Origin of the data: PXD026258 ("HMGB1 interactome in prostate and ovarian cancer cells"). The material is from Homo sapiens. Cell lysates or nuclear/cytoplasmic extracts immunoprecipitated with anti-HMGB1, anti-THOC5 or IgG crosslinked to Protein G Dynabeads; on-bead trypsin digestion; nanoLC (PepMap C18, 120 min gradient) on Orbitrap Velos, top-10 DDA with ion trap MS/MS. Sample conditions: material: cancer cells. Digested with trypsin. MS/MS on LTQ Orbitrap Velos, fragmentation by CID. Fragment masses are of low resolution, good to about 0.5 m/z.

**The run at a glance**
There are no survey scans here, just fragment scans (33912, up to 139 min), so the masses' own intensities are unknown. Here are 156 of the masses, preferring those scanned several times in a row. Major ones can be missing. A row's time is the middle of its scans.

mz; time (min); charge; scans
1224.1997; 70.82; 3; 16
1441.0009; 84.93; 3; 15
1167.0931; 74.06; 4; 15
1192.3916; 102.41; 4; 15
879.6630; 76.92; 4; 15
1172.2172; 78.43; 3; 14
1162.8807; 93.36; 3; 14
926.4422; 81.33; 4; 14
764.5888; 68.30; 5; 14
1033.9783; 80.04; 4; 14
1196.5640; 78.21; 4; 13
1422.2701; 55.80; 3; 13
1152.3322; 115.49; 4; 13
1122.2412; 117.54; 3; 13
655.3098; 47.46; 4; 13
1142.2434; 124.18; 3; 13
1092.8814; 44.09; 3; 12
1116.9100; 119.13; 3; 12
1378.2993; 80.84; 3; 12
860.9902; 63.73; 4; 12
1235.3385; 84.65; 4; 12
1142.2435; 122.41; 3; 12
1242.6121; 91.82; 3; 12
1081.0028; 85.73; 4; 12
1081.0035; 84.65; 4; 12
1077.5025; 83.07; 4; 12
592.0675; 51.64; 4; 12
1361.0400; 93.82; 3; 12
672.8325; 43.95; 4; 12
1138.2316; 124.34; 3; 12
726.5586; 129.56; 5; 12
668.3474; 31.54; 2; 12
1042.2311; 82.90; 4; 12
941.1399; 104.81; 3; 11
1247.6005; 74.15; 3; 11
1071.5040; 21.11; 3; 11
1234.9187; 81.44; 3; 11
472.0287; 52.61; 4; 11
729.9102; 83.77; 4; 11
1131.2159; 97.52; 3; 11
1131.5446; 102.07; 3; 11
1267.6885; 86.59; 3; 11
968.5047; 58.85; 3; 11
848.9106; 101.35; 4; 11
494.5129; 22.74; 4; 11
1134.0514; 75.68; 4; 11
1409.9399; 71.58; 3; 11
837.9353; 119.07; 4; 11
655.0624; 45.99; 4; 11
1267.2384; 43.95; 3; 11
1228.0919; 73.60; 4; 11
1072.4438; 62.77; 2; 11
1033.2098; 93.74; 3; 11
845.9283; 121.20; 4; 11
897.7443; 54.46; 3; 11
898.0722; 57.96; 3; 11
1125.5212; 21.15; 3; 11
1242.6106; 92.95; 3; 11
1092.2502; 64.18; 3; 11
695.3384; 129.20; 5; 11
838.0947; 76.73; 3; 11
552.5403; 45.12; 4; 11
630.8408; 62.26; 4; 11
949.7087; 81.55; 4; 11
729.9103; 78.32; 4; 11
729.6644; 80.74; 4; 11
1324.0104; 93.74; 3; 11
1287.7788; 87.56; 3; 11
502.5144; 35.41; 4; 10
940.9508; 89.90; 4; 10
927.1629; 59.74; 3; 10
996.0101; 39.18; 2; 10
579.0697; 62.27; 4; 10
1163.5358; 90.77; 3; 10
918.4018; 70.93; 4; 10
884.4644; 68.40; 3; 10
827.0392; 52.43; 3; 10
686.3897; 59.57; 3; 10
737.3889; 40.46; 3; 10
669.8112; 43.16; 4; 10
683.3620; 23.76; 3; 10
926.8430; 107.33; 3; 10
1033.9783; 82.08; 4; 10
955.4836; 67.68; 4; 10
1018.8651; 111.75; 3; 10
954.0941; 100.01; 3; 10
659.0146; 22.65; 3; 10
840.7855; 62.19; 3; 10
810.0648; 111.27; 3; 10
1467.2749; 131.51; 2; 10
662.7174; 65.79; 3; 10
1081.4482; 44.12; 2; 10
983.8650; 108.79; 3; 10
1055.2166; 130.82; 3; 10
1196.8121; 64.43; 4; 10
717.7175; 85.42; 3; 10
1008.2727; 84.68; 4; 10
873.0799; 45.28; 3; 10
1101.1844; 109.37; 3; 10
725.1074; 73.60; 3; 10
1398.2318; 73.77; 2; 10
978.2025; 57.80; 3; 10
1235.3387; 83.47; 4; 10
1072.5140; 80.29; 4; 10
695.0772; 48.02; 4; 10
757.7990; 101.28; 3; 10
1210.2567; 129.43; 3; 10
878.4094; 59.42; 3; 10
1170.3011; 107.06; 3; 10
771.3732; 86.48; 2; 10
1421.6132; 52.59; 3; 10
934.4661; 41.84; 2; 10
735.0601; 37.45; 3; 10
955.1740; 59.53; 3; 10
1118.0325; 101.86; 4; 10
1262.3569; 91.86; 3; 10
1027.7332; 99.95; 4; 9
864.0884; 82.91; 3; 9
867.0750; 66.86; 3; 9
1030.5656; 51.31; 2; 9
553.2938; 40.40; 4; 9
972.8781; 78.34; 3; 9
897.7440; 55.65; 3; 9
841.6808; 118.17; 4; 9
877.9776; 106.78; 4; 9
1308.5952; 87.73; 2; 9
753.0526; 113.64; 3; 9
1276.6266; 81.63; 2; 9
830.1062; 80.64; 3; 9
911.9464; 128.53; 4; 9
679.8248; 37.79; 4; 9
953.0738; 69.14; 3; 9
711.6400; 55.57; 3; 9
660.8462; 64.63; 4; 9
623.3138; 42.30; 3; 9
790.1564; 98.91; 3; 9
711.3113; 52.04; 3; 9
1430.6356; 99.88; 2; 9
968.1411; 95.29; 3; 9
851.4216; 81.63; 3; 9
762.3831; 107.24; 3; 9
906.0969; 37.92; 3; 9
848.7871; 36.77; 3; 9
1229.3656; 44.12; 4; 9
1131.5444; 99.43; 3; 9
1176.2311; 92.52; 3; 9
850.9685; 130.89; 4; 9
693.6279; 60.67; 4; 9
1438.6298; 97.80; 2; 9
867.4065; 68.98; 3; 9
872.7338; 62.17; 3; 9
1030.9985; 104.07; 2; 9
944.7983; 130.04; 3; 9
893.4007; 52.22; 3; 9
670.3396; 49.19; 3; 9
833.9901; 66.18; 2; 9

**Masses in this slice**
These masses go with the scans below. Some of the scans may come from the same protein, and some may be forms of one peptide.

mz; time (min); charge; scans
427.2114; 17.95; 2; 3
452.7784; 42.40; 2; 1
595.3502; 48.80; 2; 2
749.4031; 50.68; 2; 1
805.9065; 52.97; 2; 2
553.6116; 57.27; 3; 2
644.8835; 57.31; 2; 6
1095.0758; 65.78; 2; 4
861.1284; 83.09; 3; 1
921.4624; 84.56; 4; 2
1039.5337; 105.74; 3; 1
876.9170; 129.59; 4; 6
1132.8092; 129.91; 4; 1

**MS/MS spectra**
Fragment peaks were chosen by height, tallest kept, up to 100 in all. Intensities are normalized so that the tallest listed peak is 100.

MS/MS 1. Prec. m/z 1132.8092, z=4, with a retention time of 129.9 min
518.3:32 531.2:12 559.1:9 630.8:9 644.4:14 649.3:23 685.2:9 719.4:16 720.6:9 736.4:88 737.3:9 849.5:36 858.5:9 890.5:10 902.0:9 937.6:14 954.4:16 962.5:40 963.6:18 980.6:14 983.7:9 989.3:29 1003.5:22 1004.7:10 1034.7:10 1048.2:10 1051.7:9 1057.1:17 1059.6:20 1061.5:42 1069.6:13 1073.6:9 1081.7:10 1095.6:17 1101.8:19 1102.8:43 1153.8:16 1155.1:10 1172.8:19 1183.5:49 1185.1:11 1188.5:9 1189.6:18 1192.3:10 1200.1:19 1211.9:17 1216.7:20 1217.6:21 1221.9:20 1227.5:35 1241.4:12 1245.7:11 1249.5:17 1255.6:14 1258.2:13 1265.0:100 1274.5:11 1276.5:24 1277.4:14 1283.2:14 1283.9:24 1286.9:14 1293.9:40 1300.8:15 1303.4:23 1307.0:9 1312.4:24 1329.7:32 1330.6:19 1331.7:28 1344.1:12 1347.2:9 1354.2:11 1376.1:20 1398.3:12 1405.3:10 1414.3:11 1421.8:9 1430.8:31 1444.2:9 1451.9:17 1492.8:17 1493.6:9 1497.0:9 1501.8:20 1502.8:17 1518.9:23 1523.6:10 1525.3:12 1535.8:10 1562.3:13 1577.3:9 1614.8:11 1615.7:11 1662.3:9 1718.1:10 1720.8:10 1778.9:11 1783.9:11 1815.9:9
Ranked matches:
1) LDNLQQEIDFLTALYQAELSQMQTQISETNVILSMDNNR isolated at M+1 0.30
2) LDNLQQEIDFLTALYQAELSQMQTQ(deam)ISETNVILSMDNNR 0.25
3) LDNLQQEIDFLTALYQAELSQMQ(deam)TQISETNVILSMDNNR 0.25
4) none of these 0.20
Protein: Keratin, type II cytoskeletal 1 (KRT1, P04264) (or a close relative), a common contaminant, if the peptide is right
Marked peaks under the best match: 518.3 = y4 | 649.3 = y5 | 736.4 = y6 | 737.3 = y6 iso1 | 849.5 = y7 | 962.5 = y8 | 963.6 = y8 iso1 | 1061.5 = y9 | 1069.6 = b9 | 1153.8 = b20^2 | 1155.1 = y20^2 | 1211.9 = y21^2 | 1216.7 = b10 | 1217.6 = b21^2 | 1283.2 = b22^2 | 1329.7 = b11 | 1330.6 = b11 iso1 | 1347.2 = b23^2 | 1376.1 = y24^2 | 1430.8 = b12 | 1492.8 = y13 | 1493.6 = y13 iso1 | 1501.8 = b13 | 1502.8 = b13 iso1 | 1614.8 = b14 | 1615.7 = b14 iso1

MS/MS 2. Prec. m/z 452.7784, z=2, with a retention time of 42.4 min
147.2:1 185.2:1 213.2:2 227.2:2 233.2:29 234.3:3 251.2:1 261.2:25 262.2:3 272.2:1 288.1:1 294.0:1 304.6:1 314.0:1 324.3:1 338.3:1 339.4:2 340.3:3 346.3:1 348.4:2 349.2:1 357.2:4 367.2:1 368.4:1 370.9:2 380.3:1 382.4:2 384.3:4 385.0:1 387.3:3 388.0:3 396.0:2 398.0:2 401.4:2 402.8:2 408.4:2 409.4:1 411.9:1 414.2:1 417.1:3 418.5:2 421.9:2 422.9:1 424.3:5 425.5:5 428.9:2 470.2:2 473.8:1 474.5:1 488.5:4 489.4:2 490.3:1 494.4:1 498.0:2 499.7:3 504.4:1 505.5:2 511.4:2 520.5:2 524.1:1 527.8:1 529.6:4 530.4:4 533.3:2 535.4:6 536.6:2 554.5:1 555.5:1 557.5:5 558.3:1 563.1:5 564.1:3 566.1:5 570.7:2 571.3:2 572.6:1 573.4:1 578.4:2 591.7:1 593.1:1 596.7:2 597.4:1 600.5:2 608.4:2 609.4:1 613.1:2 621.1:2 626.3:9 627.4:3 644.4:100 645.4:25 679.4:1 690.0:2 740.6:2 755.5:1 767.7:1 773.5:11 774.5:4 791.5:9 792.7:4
Ranked matches:
1) IFSSLPLK 0.99
Protein: Retroelement silencing factor 1 (RESF1, Q9HCM1)
Marked peaks: 233.2 = a2 | 261.2 = b2 | 340.3 = y3-NH3 | 417.1 = b4-H2O | 557.5 = y5 | 644.4 = y6 | 645.4 = b6 | 773.5 = y7-H2O | 791.5 = y7 | 792.7 = y7 iso1

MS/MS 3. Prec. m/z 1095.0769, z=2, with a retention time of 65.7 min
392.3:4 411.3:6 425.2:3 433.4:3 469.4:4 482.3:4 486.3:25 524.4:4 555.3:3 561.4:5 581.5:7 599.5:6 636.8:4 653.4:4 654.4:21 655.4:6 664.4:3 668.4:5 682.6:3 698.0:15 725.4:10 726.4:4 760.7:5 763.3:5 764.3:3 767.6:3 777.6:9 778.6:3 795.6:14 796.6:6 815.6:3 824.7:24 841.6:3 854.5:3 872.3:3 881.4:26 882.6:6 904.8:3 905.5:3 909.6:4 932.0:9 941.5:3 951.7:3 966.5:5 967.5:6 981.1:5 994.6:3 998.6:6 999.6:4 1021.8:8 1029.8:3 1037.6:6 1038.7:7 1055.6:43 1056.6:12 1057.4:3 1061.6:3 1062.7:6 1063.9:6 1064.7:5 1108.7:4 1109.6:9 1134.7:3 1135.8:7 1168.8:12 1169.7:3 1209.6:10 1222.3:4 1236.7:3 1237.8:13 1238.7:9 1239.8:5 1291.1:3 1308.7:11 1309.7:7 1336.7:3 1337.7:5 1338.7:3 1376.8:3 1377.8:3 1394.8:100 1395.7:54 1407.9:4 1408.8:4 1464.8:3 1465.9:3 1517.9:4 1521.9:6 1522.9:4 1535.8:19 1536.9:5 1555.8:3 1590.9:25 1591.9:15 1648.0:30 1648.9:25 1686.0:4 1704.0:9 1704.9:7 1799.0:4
Ranked matches:
1) LDVTLGPVPEIGGSEAPAPQNK 0.99
Protein: Probable rRNA-processing protein EBP2 (EBNA1BP2, Q99848)
Marked peaks: 411.3 = b4-H2O | 469.4 = y4-NH3 | 486.3 = y4 | 524.4 = b5-H2O | 581.5 = b6-H2O | 599.5 = b6 | 654.4 = y6 | 655.4 = y6 iso1 | 668.4 = a7 | 698.0 = y14^2 | 725.4 = y7 | 726.4 = y7 iso1 | 767.6 = a8 | 777.6 = b8-H2O | 778.6 = b8-H2O iso1 | 795.6 = b8 | 796.6 = b8 iso1 | 824.7 = y17^2 | 854.5 = y8 | 881.4 = y18^2 | 941.5 = y9 | 981.1 = y20^2 | 998.6 = y10 | 999.6 = y10 iso1 | 1021.8 = b10 | 1037.6 = y11-H2O | 1055.6 = y11 | 1056.6 = y11 iso1 | 1134.7 = b11 | 1168.8 = y12 | 1169.7 = y12 iso1 | 1376.8 = y14-H2O | 1377.8 = y14-NH3 | 1394.8 = y14 | 1395.7 = y14 iso1 | 1464.8 = b15 | 1517.9 = b16-H2O | 1535.8 = b16 | 1536.9 = b16 iso1 | 1590.9 = y16 | 1591.9 = y16 iso1 | 1648.0 = y17 | 1648.9 = y17 iso1 | 1686.0 = b18-H2O | 1704.0 = b18 | 1704.9 = b18 iso1

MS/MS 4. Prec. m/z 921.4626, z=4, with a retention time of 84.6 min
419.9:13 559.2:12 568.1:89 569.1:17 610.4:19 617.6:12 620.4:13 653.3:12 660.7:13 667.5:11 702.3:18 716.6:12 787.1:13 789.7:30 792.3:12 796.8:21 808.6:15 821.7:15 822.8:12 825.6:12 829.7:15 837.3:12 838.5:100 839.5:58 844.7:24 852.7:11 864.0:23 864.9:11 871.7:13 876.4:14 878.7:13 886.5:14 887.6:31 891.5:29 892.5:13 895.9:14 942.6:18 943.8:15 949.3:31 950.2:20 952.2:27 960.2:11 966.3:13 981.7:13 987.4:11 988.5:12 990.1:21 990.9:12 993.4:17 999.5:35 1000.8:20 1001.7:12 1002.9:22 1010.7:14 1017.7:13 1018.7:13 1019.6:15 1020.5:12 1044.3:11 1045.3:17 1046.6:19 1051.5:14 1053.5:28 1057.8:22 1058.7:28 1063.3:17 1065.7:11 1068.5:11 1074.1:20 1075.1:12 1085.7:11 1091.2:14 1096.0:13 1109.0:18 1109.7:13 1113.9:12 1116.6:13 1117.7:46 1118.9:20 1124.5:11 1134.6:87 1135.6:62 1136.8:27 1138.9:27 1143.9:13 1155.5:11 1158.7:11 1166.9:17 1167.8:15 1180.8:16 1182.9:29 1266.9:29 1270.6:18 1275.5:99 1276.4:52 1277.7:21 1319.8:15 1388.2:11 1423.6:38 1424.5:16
Ranked matches:
1) ALDTLIQSGPALSHLVSQTTAQMGQPQAPMGSYQR 0.90
Protein: Nuclear receptor coactivator 5 (NCOA5, Q9HCD5)
Marked peaks: 568.1 = y10^2 | 610.4 = y5 | 838.5 = y7 | 839.5 = y7 iso1 | 852.7 = b17^2 | 1017.7 = b20^2 | 1134.6 = y10 | 1135.6 = y10 iso1 | 1180.8 = b12 | 1182.9 = b23^2 | 1275.5 = b25^2 | 1319.8 = y12 | 1423.6 = b28^2

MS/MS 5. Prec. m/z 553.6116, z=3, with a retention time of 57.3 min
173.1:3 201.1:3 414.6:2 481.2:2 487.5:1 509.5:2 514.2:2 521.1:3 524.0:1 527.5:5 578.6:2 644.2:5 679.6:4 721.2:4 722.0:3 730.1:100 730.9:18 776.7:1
Ranked matches:
1) EAAQSRRQVEEAER 0.90
Protein: Plectin (PLEC, Q15149)
Marked peaks: 173.1 = a2 | 201.1 = b2 | 514.2 = b9^2 | 730.1 = y12^2

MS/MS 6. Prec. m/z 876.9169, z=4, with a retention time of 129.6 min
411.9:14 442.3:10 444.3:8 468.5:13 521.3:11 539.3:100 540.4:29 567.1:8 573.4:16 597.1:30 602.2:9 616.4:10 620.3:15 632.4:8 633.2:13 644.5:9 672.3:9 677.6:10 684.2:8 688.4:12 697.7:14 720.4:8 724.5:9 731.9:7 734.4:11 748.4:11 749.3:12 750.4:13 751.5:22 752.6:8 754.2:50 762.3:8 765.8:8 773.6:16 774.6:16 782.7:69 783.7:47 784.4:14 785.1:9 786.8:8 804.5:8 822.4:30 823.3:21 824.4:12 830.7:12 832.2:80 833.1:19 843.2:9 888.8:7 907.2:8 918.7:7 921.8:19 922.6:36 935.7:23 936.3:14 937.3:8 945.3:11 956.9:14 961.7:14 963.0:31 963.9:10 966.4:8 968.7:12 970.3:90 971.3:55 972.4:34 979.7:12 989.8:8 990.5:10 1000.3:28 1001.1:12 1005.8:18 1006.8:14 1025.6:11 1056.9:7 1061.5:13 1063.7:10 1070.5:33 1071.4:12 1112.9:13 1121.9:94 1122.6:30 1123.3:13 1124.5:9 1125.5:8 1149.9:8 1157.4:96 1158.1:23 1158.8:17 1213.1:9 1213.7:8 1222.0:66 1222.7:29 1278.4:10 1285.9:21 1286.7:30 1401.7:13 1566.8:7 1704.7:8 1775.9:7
Ranked matches:
1) DDPVIEGPM(ox)YVTEM(ox)AFLSDPADGSLYILGTQK 0.55
2) none of these 0.45
Protein: Serine/threonine-protein kinase/endoribonuclease IRE2 (ERN2, Q76MJ5), if the peptide is right
Marked peaks: 411.9 = y7^2 | 468.5 = y8^2 | 567.1 = b10^2 | 731.9 = b13^2 | 822.4 = y7 | 970.3 = b9 | 971.3 = b9 iso1 | 1213.7 = b22^2

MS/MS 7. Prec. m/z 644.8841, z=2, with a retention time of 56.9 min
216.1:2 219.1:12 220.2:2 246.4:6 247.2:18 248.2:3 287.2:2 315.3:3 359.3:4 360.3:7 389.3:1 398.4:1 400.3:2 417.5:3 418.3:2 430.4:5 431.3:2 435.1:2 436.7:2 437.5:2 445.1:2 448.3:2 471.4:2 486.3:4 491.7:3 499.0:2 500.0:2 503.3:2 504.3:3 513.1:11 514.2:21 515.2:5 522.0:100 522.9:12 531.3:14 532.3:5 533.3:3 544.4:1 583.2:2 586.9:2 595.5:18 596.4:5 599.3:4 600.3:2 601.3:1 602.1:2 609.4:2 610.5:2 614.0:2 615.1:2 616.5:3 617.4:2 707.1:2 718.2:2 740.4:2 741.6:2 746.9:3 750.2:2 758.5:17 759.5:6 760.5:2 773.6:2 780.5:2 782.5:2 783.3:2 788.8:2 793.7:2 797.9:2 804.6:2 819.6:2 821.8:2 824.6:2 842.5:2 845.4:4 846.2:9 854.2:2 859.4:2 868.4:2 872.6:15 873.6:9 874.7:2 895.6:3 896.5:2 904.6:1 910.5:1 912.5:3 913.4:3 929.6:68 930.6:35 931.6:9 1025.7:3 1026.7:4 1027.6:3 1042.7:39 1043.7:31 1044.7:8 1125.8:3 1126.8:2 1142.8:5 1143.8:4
Ranked matches:
1) VFIGNLNTALVK 0.99
Protein: RNA-binding protein Raly (RALY, Q9UKM9) (or a close relative)
Marked peaks: 219.1 = a2 | 246.4 = y2 | 247.2 = b2 | 359.3 = y3 | 360.3 = b3 | 430.4 = y4 | 431.3 = y4 iso1 | 503.3 = a5 | 513.1 = y10-H2O^2 | 514.2 = b5-NH3 | 515.2 = b5-NH3 iso1 | 522.0 = y10^2 | 531.3 = b5 or y5 | 595.5 = y11^2 | 616.5 = a6 | 758.5 = y7 or b7 | 872.6 = y8 | 873.6 = y8 iso1 | 929.6 = y9 | 1026.7 = b10-NH3 | 1027.6 = b10-NH3 iso1 | 1042.7 = y10 | 1125.8 = b11-NH3 | 1126.8 = b11-NH3 iso1 | 1142.8 = b11 | 1143.8 = b11 iso1

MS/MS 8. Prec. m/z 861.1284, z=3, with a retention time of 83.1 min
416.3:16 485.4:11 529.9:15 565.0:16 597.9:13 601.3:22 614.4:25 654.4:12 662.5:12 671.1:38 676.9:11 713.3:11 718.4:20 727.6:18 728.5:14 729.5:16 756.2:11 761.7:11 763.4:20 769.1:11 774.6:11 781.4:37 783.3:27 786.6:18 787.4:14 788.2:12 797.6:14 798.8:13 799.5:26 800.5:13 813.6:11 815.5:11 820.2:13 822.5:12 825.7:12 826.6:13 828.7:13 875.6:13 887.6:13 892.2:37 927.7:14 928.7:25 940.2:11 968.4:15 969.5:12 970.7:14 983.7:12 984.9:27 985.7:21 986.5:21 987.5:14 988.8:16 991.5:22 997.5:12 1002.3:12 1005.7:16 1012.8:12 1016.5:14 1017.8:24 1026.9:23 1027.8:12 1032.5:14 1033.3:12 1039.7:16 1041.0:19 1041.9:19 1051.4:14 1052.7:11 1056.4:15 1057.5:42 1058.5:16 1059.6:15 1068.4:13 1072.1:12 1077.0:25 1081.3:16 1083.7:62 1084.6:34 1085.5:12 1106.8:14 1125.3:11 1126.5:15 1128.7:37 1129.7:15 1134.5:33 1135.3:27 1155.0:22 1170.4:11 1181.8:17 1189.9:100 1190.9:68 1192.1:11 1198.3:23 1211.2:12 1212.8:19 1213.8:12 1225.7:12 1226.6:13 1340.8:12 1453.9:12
Ranked matches:
1) SNIDALLSRLEQIAAEQKANPDGK 0.90
Protein: RNA-binding protein Raly (RALY, Q9UKM9)
Marked peaks: 416.3 = y4 | 601.3 = y6 | 614.4 = b6 | 671.1 = b12^2 | 727.6 = b13^2 or b7 | 729.5 = y7 | 970.7 = b9 | 984.9 = y18^2 | 986.5 = y9 | 987.5 = y9 iso1 | 1026.9 = b19^2 | 1041.0 = y19^2 | 1057.5 = y10 | 1058.5 = y10 iso1 | 1077.0 = y20^2 | 1083.7 = b10 or b20^2 | 1128.7 = y11 | 1129.7 = y11 iso1 | 1134.5 = y21^2 | 1189.9 = b22^2 | 1212.8 = b11 | 1213.8 = b11 iso1 | 1340.8 = b12 | 1453.9 = b13

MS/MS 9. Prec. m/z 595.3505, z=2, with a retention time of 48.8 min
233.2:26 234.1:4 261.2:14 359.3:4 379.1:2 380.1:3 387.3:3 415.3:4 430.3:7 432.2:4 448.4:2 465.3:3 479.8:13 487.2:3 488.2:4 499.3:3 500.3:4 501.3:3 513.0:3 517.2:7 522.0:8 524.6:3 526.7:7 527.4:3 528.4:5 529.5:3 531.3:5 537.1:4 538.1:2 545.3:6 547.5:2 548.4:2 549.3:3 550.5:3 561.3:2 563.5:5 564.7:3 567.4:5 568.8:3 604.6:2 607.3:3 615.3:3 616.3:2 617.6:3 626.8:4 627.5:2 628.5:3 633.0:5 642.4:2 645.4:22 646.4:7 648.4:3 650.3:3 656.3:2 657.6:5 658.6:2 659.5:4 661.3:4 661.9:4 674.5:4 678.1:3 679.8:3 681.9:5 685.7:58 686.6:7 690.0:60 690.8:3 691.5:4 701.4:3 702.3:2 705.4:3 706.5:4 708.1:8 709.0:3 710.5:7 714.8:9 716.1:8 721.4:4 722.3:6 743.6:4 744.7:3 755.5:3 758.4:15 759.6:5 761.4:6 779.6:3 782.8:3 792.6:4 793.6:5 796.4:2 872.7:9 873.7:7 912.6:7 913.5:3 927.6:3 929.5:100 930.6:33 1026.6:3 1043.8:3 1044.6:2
Compared with scan 7, the neutral mass is about 99.07 Da lighter. Shared peaks include that scan's y3, y4 and y9. Shifted by that mass: that scan's b3 to 261.2 (b2 here).
Ranked matches:
1) FIGNLNTALVK 0.98
Protein: RNA-binding protein Raly (RALY, Q9UKM9) (or a close relative)
Marked peaks: 233.2 = a2 | 261.2 = b2 | 359.3 = y3 | 430.3 = y4 | 432.2 = b4 | 527.4 = b5-H2O | 531.3 = y5 | 545.3 = b5 | 645.4 = y6 | 646.4 = y6 iso1 | 758.4 = y7 | 759.6 = y7 iso1 | 929.5 = y9 | 930.6 = y9 iso1

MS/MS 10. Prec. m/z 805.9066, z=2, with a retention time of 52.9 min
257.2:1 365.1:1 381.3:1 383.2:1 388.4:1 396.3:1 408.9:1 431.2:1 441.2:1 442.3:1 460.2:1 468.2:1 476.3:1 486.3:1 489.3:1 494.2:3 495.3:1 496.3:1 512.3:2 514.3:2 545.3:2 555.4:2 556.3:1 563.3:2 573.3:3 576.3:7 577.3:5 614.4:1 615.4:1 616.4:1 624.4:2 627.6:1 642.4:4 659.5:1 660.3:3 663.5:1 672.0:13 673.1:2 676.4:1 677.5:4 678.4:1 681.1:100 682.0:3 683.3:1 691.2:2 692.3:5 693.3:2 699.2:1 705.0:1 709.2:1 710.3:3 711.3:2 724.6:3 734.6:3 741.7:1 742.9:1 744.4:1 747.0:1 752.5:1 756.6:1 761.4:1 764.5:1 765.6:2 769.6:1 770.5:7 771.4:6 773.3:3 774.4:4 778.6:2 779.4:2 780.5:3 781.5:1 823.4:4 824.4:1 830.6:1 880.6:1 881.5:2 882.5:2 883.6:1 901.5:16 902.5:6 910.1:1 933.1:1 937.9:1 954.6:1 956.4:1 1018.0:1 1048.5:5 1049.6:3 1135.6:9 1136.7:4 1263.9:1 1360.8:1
Ranked matches:
1) YSPQSFLPDSTIQK 0.99
Protein: Retroelement silencing factor 1 (RESF1, Q9HCM1)
Marked peaks: 545.3 = b5-H2O | 576.3 = y5 | 672.0 = y12-H2O^2 | 681.1 = y12^2 | 692.3 = b6-H2O | 710.3 = b6 | 711.3 = b6 iso1 | 724.6 = y13^2 | 770.5 = y7-H2O | 823.4 = b7 | 824.4 = b7 iso1 | 901.5 = y8 | 1048.5 = y9 | 1049.6 = y9 iso1 | 1135.6 = y10 | 1136.7 = y10 iso1

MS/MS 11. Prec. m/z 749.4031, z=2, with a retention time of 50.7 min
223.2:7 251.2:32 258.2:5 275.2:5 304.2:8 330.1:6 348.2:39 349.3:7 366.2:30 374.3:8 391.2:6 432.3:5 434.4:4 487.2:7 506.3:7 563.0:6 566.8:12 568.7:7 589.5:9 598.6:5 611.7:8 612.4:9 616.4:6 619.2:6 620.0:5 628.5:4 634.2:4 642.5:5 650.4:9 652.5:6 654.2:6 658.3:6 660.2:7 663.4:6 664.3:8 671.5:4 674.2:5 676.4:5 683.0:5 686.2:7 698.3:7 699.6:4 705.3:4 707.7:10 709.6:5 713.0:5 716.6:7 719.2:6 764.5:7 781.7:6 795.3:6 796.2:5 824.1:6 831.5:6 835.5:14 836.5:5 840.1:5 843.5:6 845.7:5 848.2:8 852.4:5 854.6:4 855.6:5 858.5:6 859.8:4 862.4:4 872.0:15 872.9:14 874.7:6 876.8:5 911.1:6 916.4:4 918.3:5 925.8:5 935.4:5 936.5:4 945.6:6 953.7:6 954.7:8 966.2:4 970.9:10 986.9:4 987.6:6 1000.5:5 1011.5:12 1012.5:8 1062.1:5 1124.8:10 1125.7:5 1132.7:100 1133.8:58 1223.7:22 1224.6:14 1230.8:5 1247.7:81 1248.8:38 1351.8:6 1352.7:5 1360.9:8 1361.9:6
Ranked matches:
1) HLDPSLANYLVQK 0.99
Protein: Histone-lysine N-methyltransferase SUV39H1 (SUV39H1, O43463)
Marked peaks: 223.2 = a2 | 251.2 = b2 | 258.2 = y2-NH3 | 275.2 = y2 | 348.2 = b3-H2O | 366.2 = b3 | 374.3 = y3 | 566.8 = y10^2 | 612.4 = b11^2 | 650.4 = y5 | 663.4 = b6 | 764.5 = y6 | 831.5 = b8-NH3 | 835.5 = y7 | 836.5 = y7 iso1 | 1011.5 = b9 | 1012.5 = b9 iso1 | 1124.8 = b10 | 1125.7 = b10 iso1 | 1132.7 = y10 | 1133.8 = y10 iso1 | 1223.7 = b11 | 1224.6 = b11 iso1 | 1247.7 = y11 | 1248.8 = y11 iso1 | 1351.8 = b12 | 1352.7 = b12 iso1 | 1360.9 = y12 | 1361.9 = y12 iso1

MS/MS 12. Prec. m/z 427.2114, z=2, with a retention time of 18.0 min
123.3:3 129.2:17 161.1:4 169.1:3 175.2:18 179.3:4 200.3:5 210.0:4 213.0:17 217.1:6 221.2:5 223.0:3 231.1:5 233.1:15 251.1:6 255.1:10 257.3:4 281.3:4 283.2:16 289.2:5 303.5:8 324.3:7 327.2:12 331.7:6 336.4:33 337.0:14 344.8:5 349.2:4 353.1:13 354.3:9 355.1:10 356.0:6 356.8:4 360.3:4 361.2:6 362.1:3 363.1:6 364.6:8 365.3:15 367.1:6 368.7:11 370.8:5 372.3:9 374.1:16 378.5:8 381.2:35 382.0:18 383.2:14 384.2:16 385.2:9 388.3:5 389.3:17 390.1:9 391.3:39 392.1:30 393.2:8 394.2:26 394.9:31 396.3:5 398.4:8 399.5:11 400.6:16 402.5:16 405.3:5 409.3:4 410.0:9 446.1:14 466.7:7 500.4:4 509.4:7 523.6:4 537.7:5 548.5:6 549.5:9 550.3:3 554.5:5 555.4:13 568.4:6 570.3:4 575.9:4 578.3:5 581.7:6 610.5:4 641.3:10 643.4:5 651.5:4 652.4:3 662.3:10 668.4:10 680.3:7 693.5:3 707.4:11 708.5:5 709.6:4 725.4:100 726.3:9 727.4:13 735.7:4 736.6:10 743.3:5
Ranked matches:
1) KGNYSER 0.90
Protein: Histone H2A type 1-D (H2AC7, P20671) (or a close relative)
Marked peaks: 169.1 = b2-NH3 | 175.2 = y1 | 283.2 = b3-NH3 | 391.3 = y3 | 662.3 = b6-NH3 | 668.4 = y5 | 707.4 = y6-H2O | 725.4 = y6 | 726.3 = y6 iso1

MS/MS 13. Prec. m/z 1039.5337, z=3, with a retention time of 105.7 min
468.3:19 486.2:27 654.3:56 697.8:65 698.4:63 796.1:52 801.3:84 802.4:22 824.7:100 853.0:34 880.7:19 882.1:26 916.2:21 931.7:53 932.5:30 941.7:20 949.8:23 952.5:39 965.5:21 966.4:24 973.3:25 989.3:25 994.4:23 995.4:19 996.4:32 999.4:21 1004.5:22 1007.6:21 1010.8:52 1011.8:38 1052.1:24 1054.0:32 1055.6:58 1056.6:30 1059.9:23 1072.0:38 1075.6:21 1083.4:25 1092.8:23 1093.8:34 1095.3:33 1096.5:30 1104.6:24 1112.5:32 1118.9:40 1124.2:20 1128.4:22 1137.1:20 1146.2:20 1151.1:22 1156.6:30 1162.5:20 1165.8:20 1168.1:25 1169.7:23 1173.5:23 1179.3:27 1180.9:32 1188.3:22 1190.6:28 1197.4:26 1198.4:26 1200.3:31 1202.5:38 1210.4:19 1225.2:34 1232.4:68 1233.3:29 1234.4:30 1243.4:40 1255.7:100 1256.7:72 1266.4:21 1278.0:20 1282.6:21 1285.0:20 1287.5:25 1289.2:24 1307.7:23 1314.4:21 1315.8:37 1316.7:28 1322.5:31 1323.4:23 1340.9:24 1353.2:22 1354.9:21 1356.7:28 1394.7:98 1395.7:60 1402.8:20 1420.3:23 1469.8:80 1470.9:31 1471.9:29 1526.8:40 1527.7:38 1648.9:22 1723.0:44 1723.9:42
Compared with scan 3, the neutral mass is about 927.44 Da heavier. Shared peaks include that scan's y4, y6, y11, y14, y14^2 and y17^2. Shifted by that mass: that scan's b6 to 1526.8 (b13 here), b8 to 1723.0 (b15 here).
Ranked matches:
1) DLEWVERLDVTLGPVPEIGGSEAPAPQNK 0.99
Protein: Probable rRNA-processing protein EBP2 (EBNA1BP2, Q99848)
Marked peaks: 468.3 = y4-H2O | 486.2 = y4 | 654.3 = y6 | 697.8 = y14^2 | 796.1 = y16^2 | 824.7 = y17^2 | 931.7 = y19^2 | 1055.6 = y11 | 1056.6 = y11 iso1 | 1095.3 = y22^2 | 1156.6 = b9 | 1232.4 = b23^2 | 1255.7 = b10 | 1256.7 = b10 iso1 | 1287.5 = y25^2 | 1356.7 = b11 | 1394.7 = y14 | 1395.7 = y14 iso1 | 1469.8 = b12 | 1470.9 = b12 iso1 | 1526.8 = b13 | 1527.7 = b13 iso1 | 1723.0 = b15 | 1723.9 = b15 iso1

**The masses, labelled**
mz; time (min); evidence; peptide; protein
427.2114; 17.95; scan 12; KGNYSER; H2AC7 (or a close relative)
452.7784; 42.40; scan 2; IFSSLPLK; RESF1
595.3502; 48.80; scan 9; FIGNLNTALVK; RALY (or a close relative)
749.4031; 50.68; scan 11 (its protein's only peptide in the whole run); HLDPSLANYLVQK; SUV39H1 (rests on one peptide)
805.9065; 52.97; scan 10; YSPQSFLPDSTIQK; RESF1
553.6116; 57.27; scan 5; EAAQSRRQVEEAER; PLEC
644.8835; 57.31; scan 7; VFIGNLNTALVK; RALY (or a close relative)
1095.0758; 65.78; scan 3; LDVTLGPVPEIGGSEAPAPQNK; EBNA1BP2
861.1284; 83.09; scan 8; SNIDALLSRLEQIAAEQKANPDGK; RALY
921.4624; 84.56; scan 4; ALDTLIQSGPALSHLVSQTTAQMGQPQAPMGSYQR; NCOA5
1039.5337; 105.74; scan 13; DLEWVERLDVTLGPVPEIGGSEAPAPQNK; EBNA1BP2
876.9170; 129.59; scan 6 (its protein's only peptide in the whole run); DDPVIEGPM(ox)YVTEM(ox)AFLSDPADGSLYILGTQK (uncertain); ERN2, if the peptide is right (rests on one peptide)
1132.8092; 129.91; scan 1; LDNLQQEIDFLTALYQAELSQMQTQISETNVILSMDNNR isolated at M+1 (only a guess); KRT1 (or a close relative), a contaminant, if the peptide is right

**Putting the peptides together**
- Scans 2 and 10: 2 peptides of Retroelement silencing factor 1 (RESF1, Q9HCM1). These scans cover residues 220-233 and 912-919 of its 1747 residues.
- Scans 3 and 13: 2 peptides of Probable rRNA-processing protein EBP2 (EBNA1BP2, Q99848). These scans cover residues 63-91 of its 306 residues.
- Scans 7, 8 and 9: 3 peptides of RNA-binding protein Raly (RALY, Q9UKM9). These scans cover residues 23-34 and 199-222 of its 306 residues. 2 of the peptides could also come from a close relative.